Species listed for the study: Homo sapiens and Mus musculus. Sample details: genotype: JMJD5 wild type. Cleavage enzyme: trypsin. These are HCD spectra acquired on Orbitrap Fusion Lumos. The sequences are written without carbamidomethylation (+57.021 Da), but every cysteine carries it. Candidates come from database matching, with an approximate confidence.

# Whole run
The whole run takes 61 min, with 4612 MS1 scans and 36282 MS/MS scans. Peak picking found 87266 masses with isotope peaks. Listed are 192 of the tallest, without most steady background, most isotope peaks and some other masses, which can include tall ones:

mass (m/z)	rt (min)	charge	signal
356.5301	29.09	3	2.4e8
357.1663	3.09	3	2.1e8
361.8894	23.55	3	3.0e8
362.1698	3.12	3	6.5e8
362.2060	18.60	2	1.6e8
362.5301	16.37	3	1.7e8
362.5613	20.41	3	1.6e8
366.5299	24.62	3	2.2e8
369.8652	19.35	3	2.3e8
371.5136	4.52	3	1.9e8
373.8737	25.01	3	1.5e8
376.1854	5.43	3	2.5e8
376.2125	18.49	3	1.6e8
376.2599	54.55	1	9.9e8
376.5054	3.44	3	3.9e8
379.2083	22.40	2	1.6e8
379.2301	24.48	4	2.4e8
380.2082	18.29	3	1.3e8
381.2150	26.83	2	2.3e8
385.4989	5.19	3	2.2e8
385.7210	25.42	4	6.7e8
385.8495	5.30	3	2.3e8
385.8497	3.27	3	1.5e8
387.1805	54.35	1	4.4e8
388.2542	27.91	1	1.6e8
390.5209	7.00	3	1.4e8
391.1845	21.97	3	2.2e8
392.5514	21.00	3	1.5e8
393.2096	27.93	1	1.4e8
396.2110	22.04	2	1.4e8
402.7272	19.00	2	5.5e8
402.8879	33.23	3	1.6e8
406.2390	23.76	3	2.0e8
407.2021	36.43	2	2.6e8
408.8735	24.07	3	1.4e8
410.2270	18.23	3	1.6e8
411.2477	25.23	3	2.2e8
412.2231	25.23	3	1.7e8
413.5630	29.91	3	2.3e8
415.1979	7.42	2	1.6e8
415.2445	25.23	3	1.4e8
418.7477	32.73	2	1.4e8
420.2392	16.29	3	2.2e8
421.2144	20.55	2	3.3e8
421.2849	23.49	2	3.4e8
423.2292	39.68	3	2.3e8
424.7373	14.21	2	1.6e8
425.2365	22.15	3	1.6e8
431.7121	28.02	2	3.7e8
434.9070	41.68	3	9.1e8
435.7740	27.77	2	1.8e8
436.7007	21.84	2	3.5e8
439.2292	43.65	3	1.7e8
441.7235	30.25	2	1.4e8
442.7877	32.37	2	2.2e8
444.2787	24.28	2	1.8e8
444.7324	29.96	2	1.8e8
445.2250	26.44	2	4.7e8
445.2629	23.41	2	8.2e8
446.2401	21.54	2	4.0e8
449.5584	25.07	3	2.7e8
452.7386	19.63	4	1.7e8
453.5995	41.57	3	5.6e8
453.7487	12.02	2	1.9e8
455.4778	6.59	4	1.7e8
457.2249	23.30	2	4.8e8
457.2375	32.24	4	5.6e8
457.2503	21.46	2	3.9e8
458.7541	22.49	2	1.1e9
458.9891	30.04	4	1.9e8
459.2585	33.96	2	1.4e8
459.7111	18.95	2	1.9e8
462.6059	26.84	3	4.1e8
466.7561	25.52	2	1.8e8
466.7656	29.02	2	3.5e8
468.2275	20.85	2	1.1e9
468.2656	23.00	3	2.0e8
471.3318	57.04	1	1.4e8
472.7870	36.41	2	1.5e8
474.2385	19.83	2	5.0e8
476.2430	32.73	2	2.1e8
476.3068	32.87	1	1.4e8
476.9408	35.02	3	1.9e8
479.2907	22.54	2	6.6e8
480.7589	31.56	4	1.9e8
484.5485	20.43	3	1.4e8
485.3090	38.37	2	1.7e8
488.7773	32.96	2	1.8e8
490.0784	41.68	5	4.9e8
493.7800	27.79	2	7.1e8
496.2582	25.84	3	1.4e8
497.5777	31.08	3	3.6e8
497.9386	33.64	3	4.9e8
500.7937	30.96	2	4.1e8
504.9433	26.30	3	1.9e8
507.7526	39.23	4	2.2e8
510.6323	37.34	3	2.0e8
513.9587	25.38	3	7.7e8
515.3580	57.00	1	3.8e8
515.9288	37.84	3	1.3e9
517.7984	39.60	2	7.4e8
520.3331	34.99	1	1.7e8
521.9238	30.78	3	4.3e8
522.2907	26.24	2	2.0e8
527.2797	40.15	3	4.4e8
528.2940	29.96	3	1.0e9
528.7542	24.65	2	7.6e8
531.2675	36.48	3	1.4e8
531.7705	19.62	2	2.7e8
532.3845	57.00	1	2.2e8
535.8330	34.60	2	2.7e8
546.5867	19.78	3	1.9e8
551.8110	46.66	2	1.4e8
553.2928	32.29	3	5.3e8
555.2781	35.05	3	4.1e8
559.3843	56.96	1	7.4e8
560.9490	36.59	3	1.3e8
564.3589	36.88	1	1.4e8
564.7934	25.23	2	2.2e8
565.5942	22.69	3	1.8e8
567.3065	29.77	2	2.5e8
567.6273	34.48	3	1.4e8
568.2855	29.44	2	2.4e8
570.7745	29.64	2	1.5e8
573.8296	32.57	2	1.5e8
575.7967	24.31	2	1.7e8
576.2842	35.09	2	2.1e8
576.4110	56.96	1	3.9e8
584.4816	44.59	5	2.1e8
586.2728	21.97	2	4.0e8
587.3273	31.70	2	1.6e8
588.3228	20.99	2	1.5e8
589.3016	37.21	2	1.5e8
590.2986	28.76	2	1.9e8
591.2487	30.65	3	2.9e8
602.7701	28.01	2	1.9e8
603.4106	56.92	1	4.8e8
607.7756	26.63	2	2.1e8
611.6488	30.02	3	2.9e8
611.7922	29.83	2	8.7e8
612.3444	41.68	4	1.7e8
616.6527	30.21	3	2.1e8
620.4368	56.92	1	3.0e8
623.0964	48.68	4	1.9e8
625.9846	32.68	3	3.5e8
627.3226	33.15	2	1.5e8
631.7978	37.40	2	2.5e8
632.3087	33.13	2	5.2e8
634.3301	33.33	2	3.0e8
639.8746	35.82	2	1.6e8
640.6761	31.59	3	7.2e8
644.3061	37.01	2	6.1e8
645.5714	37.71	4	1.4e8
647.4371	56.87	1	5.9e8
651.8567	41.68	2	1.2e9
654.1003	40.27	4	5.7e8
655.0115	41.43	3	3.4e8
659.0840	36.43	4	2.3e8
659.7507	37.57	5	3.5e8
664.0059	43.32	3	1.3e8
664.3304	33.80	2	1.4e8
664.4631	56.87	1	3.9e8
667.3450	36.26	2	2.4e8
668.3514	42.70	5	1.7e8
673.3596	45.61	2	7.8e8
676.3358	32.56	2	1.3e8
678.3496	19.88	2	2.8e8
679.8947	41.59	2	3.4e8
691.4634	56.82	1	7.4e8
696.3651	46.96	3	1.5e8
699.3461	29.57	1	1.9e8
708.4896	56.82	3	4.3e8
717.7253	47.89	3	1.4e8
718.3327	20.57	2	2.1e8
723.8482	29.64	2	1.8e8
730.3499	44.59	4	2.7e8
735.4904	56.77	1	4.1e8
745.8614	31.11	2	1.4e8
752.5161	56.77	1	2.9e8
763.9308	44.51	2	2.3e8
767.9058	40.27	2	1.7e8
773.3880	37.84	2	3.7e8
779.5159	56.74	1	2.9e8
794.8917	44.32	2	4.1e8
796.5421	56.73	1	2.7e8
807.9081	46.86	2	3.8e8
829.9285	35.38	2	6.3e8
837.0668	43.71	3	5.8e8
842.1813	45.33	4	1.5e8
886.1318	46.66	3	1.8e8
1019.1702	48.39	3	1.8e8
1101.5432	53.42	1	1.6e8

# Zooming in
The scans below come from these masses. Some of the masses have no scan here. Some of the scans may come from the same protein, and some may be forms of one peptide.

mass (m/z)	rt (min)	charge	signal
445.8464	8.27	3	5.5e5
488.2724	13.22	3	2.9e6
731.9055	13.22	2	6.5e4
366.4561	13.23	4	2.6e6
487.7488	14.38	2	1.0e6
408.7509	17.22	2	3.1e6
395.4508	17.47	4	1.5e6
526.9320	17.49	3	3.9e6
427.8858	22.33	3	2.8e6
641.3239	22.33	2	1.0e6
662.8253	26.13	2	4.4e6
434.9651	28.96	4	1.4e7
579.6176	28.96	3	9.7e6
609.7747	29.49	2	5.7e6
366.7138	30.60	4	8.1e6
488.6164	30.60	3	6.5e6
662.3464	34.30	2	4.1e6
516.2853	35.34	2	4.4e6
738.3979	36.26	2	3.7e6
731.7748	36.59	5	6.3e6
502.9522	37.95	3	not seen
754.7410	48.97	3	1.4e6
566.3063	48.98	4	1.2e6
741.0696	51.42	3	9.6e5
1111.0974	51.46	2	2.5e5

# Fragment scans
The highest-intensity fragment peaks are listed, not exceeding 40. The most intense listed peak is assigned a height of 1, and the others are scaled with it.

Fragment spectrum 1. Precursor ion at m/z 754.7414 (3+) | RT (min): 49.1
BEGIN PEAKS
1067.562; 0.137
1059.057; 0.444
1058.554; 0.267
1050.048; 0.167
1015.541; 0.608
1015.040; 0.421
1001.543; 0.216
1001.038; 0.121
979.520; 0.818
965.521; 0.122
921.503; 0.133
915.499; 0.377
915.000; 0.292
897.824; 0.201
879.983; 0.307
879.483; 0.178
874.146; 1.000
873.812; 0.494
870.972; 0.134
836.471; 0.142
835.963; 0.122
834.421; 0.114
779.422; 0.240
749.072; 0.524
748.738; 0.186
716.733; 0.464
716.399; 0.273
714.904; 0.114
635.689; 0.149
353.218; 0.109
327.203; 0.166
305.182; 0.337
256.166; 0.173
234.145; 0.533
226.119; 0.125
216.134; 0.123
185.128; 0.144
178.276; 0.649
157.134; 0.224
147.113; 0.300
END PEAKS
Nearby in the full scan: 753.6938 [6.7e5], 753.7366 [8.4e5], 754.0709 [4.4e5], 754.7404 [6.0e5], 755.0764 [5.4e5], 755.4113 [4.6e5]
Explained peaks:
y1: 147.113
y2: 234.145
y3: 305.182
y8: 834.421
y17(3+): 635.689
y19(3+): 716.399
b12(2+): 714.904
b13(2+): 779.422
b14(2+): 835.963
b15(2+): 879.483
b16(2+): 915.000
b17(2+): 979.520
b18(2+): 1015.040
b19(2+): 1058.554
y2-H2O: 216.134
b15-NH3(2+): 870.972
b19-NH3(2+): 1050.048
precursor-H2O(3+): 748.738
precursor-NH3(3+): 749.072
y19(3+)+i: 716.733
b14(2+)+i: 836.471
b15(2+)+i: 879.983
b16(2+)+i: 915.499
b18(2+)+i: 1015.541
b19(2+)+i: 1059.057
Candidate: DLELRRSFAQVLELSAEASK, 0.90

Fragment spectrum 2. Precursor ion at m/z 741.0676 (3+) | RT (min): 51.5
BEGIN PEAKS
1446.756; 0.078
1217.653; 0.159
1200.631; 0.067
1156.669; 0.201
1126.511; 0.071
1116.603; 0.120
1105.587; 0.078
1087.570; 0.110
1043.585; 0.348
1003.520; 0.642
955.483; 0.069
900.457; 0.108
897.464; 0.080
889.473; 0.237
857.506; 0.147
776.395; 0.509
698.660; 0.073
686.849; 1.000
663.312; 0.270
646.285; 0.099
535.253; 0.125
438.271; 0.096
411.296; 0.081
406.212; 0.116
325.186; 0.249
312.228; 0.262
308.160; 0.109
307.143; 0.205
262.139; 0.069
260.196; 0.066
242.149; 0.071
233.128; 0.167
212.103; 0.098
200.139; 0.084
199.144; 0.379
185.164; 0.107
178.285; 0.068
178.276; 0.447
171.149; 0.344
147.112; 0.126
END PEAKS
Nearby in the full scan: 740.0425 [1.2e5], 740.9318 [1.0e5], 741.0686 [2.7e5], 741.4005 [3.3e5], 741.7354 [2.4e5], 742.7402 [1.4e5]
Explained peaks:
y1: 147.112
y2: 307.143
y3: 406.212
y4: 535.253
y5: 663.312
y6: 776.395
y7: 889.473
y8: 1003.520
y9: 1116.603
y10: 1217.653
y12: 1446.756
y16(2+): 955.483
b2: 199.144
b3: 312.228
b4: 411.296
b10: 1105.587
y5-NH3: 646.285
y10-NH3: 1200.631
b10-H2O: 1087.570
a2: 171.149
LQ internal: 242.149
Candidate: VVLVSNYTQTLNILQEVCK, 0.99

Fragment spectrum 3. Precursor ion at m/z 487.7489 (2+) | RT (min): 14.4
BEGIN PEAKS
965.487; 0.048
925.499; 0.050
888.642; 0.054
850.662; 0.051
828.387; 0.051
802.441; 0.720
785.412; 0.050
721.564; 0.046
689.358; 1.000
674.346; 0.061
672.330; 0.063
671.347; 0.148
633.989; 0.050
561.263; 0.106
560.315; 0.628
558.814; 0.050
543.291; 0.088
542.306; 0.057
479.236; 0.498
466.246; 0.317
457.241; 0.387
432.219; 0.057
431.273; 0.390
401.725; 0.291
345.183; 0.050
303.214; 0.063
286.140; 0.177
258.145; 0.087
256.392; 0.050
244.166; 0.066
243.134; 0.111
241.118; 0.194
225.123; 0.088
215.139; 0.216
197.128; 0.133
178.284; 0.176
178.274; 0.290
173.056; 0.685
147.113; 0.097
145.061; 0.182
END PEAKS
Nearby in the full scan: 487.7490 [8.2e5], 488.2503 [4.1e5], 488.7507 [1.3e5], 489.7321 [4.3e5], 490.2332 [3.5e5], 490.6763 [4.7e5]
Explained peaks:
y1: 147.113
y2: 303.214
y3: 431.273
y4: 560.315
y5: 689.358
y5(2+): 345.183
y6: 802.441
y6(2+): 401.725
b1: 173.056
b2: 286.140
b6: 828.387
y4-H2O: 542.306
y4-NH3: 543.291
y5-H2O: 671.347
y5-NH3: 672.330
y6-NH3: 785.412
a1: 145.061
a2: 258.145
precursor-NH3(2+): 479.236
LE-CO internal: 215.139
LE-H2O internal: 225.123
LE internal: 243.134
Candidate: [+43.0058]-ELEEQRK, 0.90

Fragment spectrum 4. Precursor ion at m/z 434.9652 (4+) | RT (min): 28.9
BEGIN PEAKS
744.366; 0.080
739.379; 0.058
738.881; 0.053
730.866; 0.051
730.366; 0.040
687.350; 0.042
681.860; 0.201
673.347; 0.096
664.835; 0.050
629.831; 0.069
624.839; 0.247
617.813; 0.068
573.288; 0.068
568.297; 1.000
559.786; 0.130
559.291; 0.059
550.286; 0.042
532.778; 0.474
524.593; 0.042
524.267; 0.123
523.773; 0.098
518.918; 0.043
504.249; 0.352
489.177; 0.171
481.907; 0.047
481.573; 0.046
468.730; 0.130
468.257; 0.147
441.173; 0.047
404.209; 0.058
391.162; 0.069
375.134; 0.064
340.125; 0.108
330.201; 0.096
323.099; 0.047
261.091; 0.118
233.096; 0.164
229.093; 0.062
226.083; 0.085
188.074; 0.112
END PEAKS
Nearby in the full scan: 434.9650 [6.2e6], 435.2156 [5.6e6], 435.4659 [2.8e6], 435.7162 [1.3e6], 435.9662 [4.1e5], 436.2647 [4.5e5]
Explained peaks:
y5(2+): 330.201
y7(2+): 468.257
y8(2+): 532.778
y9(2+): 568.297
y10(2+): 624.839
y11(2+): 681.860
y12(2+): 738.881
b2: 261.091
b3: 375.134
b4: 489.177
y8-H2O(2+): 523.773
y8-NH3(2+): 524.267
y9-H2O(2+): 559.291
y9-NH3(2+): 559.786
y11-NH3(2+): 673.347
y12-NH3(2+): 730.366
a2: 233.096
NN internal: 229.093
y12-NH3(2+)+i: 730.866
y12(2+)+i: 739.379
Candidate: MENNLAEFERRAEK, 0.99

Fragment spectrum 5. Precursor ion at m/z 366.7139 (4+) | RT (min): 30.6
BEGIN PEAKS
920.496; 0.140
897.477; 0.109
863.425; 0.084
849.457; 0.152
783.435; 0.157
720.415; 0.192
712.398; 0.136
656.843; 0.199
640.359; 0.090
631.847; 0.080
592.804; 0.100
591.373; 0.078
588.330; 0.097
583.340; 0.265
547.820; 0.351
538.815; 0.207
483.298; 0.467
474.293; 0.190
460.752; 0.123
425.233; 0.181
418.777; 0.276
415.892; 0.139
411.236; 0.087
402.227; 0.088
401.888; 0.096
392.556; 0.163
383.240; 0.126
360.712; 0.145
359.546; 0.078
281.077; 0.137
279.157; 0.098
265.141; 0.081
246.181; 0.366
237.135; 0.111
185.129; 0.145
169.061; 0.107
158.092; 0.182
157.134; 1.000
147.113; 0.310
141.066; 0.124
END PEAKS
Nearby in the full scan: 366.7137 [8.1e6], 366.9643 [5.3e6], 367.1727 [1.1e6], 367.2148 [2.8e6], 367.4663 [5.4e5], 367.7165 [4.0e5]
Explained peaks:
y1: 147.113
y2: 246.181
y3: 383.240
y7(2+): 418.777
y8(2+): 483.298
y9(2+): 547.820
y10(2+): 583.340
y11(2+): 640.359
b2: 185.129
y8-H2O(2+): 474.293
y9-H2O(2+): 538.815
y11-NH3(2+): 631.847
a2: 157.134
HV internal: 237.135
Candidate: ALNAEEARLLHVK, 0.99

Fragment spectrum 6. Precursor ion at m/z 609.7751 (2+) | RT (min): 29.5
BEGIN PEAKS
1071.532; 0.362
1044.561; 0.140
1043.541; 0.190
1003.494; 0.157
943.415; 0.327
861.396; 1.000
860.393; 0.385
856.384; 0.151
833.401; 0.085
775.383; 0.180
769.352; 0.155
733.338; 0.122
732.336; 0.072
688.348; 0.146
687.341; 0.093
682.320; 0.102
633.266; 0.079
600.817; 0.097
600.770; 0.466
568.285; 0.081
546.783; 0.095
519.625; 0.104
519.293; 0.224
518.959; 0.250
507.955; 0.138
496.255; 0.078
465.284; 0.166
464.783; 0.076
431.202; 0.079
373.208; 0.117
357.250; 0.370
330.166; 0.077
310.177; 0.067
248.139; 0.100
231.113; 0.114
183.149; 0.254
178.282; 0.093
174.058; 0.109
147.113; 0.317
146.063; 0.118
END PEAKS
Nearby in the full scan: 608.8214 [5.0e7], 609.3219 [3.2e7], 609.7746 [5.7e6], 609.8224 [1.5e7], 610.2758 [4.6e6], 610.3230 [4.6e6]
Explained peaks:
y1: 147.113
y2: 310.177
y3: 496.255
y5: 682.320
y6: 769.352
y7: 856.384
y8: 943.415
a2: 248.139
precursor-H2O(2+): 600.770
Candidate: QFSSSGEWYK, 0.99

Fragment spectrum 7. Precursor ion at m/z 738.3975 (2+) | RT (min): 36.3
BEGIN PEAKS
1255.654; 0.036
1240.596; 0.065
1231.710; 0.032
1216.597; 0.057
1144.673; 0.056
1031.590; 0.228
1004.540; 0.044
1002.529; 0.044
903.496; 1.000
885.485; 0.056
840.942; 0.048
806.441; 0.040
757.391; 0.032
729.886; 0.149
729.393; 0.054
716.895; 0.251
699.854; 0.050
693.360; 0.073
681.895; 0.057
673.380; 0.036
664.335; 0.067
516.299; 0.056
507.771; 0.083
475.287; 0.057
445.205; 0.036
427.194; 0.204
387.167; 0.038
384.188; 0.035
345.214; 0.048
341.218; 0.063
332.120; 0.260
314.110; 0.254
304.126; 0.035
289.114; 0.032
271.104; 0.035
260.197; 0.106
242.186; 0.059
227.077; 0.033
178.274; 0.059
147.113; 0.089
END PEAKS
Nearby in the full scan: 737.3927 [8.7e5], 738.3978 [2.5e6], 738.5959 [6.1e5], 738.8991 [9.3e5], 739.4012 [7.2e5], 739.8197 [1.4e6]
Explained peaks:
y1: 147.113
y2: 260.197
y4: 475.287
y6: 693.360
y7: 806.441
y8: 903.496
y9: 1031.590
y9(2+): 516.299
y10: 1144.673
y11: 1231.710
y12(2+): 673.380
b3: 332.120
b4: 445.205
b11: 1216.597
y2-H2O: 242.186
y8-H2O: 885.485
b2-H2O: 227.077
b3-H2O: 314.110
b4-H2O: 427.194
a3: 304.126
precursor-H2O(2+): 729.393
precursor-NH3(2+): 729.886
Candidate: [+43.0058]-SNSLKPLSMSQLK, 0.90

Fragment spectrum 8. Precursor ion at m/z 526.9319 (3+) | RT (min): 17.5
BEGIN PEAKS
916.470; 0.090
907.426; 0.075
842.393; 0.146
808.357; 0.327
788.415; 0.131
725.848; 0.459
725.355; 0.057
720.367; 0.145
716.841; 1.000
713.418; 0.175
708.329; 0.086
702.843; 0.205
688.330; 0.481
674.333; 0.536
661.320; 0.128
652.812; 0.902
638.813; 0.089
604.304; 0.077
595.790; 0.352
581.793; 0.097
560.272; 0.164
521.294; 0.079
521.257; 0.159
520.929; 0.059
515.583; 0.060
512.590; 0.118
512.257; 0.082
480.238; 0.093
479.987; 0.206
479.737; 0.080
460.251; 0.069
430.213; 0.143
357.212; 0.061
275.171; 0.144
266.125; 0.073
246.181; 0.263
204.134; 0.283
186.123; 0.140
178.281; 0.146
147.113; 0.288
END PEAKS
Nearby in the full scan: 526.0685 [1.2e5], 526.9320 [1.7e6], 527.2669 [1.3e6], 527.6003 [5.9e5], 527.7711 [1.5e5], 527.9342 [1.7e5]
Explained peaks:
y1: 147.113
y2: 204.134
y3: 275.171
y5: 460.251
y7: 720.367
y12(2+): 661.320
b7(2+): 430.213
b9(2+): 560.272
b10(2+): 595.790
b11(2+): 652.812
b12(2+): 688.330
b13(2+): 716.841
y2-H2O: 186.123
b7-NH3: 842.393
b13-NH3(2+): 708.329
precursor-H2O(3+): 520.929
precursor-NH3(3+): 521.257
Candidate: TRAMRENPYANAGK, 0.99

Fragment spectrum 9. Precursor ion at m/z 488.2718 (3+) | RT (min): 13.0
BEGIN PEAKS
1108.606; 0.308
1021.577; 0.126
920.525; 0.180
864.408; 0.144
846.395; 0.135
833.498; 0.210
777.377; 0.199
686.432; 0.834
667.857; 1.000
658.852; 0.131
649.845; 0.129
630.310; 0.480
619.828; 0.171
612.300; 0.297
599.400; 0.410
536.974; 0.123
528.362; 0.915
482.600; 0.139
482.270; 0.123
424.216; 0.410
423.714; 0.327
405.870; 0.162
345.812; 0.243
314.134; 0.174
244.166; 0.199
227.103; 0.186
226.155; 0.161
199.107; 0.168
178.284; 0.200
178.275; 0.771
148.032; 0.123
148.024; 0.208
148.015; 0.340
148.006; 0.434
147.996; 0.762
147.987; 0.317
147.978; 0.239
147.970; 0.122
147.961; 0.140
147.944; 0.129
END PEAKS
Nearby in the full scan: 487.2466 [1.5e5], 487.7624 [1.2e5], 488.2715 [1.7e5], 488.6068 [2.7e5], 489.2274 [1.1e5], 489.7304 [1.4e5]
Explained peaks:
y4: 528.362
y5: 599.400
y6: 686.432
y7: 833.498
y8: 920.525
y9: 1021.577
y10: 1108.606
y12(2+): 667.857
b2: 226.155
b6: 630.310
b7: 777.377
b8: 864.408
b12(2+): 658.852
b4-H2O: 424.216
b6-H2O: 612.300
b8-H2O: 846.395
b12-H2O(2+): 649.845
precursor-H2O(3+): 482.270
precursor-NH3(3+): 482.600
PE-CO internal: 199.107
PE internal: 227.103
PES internal: 314.134
Candidate: KPESTSFSAPRKK, 0.99

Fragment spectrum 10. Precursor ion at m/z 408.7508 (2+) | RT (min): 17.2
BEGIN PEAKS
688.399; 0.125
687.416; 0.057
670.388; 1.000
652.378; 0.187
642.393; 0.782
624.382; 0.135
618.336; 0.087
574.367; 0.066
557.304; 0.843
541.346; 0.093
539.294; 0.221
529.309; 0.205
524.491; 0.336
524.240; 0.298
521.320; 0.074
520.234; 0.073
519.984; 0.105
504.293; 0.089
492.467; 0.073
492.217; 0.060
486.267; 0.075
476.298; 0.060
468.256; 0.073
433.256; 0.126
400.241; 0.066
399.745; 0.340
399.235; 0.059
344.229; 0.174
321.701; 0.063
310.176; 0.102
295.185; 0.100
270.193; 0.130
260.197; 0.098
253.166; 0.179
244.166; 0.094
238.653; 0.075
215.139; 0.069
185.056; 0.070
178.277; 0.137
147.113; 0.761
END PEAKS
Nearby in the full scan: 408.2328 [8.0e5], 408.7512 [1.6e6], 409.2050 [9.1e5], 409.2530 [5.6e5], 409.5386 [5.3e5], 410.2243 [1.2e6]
Explained peaks:
y1: 147.113
y2: 260.197
y5: 574.367
y6(2+): 344.229
b3: 399.235
b4: 486.267
b5: 557.304
b6: 670.388
b4-H2O: 468.256
b5-H2O: 539.294
b6-H2O: 652.378
a2: 215.139
a5: 529.309
a6: 642.393
precursor-H2O(2+): 399.745
precursor-NH3(2+): 400.241
LR internal: 270.193
Candidate: ELRSALK, 0.90

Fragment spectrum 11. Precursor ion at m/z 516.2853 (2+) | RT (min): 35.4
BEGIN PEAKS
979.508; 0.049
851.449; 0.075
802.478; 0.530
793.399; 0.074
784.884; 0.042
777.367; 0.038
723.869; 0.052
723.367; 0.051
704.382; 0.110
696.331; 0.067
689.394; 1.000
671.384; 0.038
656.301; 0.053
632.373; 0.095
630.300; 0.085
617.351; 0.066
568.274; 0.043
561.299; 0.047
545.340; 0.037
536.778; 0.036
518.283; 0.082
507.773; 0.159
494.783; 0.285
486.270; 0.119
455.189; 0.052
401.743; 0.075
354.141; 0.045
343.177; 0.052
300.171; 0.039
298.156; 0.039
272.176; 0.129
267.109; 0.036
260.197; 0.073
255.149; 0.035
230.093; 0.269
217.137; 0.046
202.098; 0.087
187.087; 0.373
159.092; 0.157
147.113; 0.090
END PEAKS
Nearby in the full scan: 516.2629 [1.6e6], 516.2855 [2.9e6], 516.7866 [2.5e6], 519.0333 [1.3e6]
Explained peaks:
y1: 147.113
y2: 260.197
y4: 545.340
y5: 632.373
y6: 689.394
y7: 802.478
y7(2+): 401.743
b1: 230.093
b2: 343.177
y6-H2O: 671.384
a1: 202.098
precursor-NH3(2+): 507.773
SERI internal: 486.270
imm. W: 159.092
Candidate: [+43.0058]-WLGSERIK, 0.90

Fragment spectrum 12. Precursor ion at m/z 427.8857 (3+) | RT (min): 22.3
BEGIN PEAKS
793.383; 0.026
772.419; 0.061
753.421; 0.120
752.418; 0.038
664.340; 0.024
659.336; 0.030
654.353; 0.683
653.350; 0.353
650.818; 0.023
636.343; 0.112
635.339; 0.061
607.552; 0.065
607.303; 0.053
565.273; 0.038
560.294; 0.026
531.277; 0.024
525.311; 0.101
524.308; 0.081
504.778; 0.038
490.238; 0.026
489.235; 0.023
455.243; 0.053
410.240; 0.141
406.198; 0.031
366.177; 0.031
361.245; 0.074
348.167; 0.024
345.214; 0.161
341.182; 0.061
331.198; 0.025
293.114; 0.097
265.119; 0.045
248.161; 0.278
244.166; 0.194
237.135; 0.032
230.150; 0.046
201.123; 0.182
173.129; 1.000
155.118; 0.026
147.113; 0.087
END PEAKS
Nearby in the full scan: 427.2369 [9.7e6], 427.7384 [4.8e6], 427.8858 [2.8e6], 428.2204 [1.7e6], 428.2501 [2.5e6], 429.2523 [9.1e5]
Explained peaks:
y1: 147.113
y2: 248.161
y3: 345.214
y5: 531.277
y6: 659.336
y7: 772.419
y8(2+): 455.243
y9(2+): 504.778
y2-H2O: 230.150
y10-H2O(2+): 560.294
Candidate: GSEVHLQADPTK, 0.99
Another precursor seems to contribute: TVEYITK, 2+, precursor 427.24. Ions: b2 201.123, y3 361.245, y4 524.308, y5 653.350, y6 752.418

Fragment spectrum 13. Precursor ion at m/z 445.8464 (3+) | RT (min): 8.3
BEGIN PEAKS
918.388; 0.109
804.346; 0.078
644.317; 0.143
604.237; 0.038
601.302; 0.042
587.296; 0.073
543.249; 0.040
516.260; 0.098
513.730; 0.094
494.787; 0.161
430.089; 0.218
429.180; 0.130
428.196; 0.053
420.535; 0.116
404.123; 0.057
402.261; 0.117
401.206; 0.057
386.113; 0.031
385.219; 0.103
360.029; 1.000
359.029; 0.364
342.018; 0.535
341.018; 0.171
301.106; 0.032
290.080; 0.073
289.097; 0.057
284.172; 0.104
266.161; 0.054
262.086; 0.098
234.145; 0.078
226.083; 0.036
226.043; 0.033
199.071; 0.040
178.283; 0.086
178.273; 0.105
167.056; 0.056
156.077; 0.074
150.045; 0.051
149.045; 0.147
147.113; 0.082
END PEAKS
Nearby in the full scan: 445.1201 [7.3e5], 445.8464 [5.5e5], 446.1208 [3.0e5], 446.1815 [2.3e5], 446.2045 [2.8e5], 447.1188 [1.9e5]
Explained peaks:
y1: 147.113
y2: 284.172
y3: 385.219
y4: 516.260
y5: 587.296
y6: 644.317
y7: 804.346
y8: 918.388
y10(2+): 604.237
b3: 289.097
y2-H2O: 266.161
Candidate: GACENCGAMTHK, 0.99

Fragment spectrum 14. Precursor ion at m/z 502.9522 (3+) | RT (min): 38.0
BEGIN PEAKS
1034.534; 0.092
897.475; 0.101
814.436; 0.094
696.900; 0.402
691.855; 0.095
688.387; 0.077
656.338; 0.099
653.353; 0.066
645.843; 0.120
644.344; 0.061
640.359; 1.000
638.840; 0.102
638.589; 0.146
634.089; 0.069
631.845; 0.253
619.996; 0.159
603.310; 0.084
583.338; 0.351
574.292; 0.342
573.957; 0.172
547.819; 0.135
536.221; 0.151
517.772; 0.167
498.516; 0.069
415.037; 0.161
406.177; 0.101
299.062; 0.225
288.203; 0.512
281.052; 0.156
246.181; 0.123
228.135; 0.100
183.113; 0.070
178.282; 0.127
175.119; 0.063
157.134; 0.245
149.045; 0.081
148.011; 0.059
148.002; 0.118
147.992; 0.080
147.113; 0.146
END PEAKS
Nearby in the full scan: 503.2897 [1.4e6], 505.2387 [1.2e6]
Relative to scan 5, this peptide measures about 43.01 Da heavier. The peaks in common include that scan's y1, y2, y9(2+), y10(2+) and y11(2+). Moved by the same mass: that scan's b2 to 228.135.
Explained peaks:
y1: 147.113
y2: 246.181
y9(2+): 547.819
y10(2+): 583.338
y11(2+): 640.359
y12(2+): 696.900
b2: 228.135
y11-NH3(2+): 631.845
y12-NH3(2+): 688.387
Candidate: [+43.0058]-ALNAEEARLLHVK, 0.85

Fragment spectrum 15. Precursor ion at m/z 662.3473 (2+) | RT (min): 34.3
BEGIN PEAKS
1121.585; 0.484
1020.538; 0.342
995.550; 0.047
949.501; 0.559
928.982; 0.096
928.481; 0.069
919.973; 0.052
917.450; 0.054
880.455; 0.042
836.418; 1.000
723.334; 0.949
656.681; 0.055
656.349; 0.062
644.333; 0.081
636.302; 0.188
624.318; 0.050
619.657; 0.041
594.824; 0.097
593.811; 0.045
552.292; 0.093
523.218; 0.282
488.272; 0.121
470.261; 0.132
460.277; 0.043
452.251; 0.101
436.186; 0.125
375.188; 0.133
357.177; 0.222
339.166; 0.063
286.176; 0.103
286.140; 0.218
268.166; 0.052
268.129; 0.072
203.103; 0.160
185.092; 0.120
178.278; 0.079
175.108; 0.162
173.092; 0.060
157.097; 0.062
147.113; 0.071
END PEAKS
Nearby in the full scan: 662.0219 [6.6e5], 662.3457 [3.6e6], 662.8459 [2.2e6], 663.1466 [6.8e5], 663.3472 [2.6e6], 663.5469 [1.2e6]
Explained peaks:
y1: 147.113
y3: 436.186
y4: 523.218
y5: 636.302
y6: 723.334
y7: 836.418
y8: 949.501
y9: 1020.538
y10: 1121.585
b2: 203.103
b4: 375.188
b5: 488.272
y10-H2O(2+): 552.292
b2-H2O: 185.092
b3-H2O: 286.140
b4-H2O: 357.177
b5-H2O: 470.261
a2: 175.108
a5: 460.277
TA internal: 173.092
TAL-H2O internal: 268.166
TAL internal: 286.176
Candidate: TTTALISLSCEK, 0.99

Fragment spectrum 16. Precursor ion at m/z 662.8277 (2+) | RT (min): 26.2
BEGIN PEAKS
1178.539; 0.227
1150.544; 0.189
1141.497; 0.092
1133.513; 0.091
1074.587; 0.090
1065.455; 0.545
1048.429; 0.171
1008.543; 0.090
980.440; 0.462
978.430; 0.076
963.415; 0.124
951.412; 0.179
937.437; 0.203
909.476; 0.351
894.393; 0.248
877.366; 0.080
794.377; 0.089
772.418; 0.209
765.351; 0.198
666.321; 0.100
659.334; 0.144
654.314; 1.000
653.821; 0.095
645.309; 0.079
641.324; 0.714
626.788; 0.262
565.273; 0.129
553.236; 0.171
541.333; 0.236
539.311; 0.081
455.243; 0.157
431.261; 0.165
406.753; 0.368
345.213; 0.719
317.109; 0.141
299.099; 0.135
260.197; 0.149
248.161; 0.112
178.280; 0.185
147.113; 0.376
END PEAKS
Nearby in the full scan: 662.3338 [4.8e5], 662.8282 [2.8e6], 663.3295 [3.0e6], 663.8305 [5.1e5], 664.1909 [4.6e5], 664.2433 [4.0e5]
Relative to scan 12, the neutral mass is about 43.01 Da heavier. Shared peaks include scan 12's y1, y2, y3, y6, y7 and y8(2+).
Explained peaks:
y1: 147.113
y2: 248.161
y3: 345.213
y6: 659.334
y7: 772.418
y8: 909.476
y8(2+): 455.243
y9: 1008.543
b3: 317.109
b5: 553.236
b6: 666.321
b7: 794.377
b9: 980.440
b11: 1178.539
y6-H2O: 641.324
b3-H2O: 299.099
b9-NH3: 963.415
a11: 1150.544
precursor-H2O(2+): 653.821
precursor-NH3(2+): 654.314
Candidate: [+43.0058]-GSEVHLQADPTK, 0.65

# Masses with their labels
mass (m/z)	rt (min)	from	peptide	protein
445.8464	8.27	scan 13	GACENCGAMTHK	SLU7
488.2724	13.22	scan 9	KPESTSFSAPRKK	HAUS8
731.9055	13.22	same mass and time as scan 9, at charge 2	KPESTSFSAPRKK	HAUS8
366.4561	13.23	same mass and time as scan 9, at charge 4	KPESTSFSAPRKK	HAUS8
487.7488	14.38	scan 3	[+43.0058]-ELEEQRK	SLU7 (or a close relative)
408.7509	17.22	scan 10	ELRSALK	ZMYM1
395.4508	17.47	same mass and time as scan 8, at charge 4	TRAMRENPYANAGK	SLU7
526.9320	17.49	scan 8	TRAMRENPYANAGK	SLU7
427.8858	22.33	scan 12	GSEVHLQADPTK	SLU7
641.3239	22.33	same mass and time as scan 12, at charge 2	GSEVHLQADPTK	SLU7
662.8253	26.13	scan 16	[+43.0058]-GSEVHLQADPTK (uncertain)	SLU7, if the peptide is right
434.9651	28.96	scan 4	MENNLAEFERRAEK	HAUS8
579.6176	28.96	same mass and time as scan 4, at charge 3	MENNLAEFERRAEK	HAUS8
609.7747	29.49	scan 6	QFSSSGEWYK	SLU7
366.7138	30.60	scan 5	ALNAEEARLLHVK	SLU7
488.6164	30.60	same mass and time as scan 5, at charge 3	ALNAEEARLLHVK	SLU7
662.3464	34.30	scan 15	TTTALISLSCEK	RAD54B
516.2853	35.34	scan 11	[+43.0058]-WLGSERIK	RAD54B
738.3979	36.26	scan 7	[+43.0058]-SNSLKPLSMSQLK	RAD54B
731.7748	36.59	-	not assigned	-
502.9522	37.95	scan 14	[+43.0058]-ALNAEEARLLHVK	SLU7
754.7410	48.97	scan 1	DLELRRSFAQVLELSAEASK	HAUS8
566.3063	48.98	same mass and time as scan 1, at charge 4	DLELRRSFAQVLELSAEASK	HAUS8
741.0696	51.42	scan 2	VVLVSNYTQTLNILQEVCK	RAD54B
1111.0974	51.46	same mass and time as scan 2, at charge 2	VVLVSNYTQTLNILQEVCK	RAD54B

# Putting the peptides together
- Scans 1, 4 and 9: 3 peptides of HAUS augmin-like complex subunit 8 (HAUS8, Q9BT25). These scans cover residues 126-138, 163-176 and 305-324 of its 410 residues.
- Scans 2, 7, 11 and 15: 4 peptides of DNA repair and recombination protein RAD54B (RAD54B, Q9Y620). These scans cover residues 377-384, 443-454, 663-681 and 860-872 of its 910 residues.
- Scans 3, 5, 6, 8, 12, 13 and 14: 6 peptides of Pre-mRNA-splicing factor SLU7 (SLU7, O95391). These scans cover residues 38-44, 94-103, 118-129, 289-302, 338-349 and 528-540 of its 586 residues. 1 of the peptides could also come from a close relative. Scan 16 may belong here too.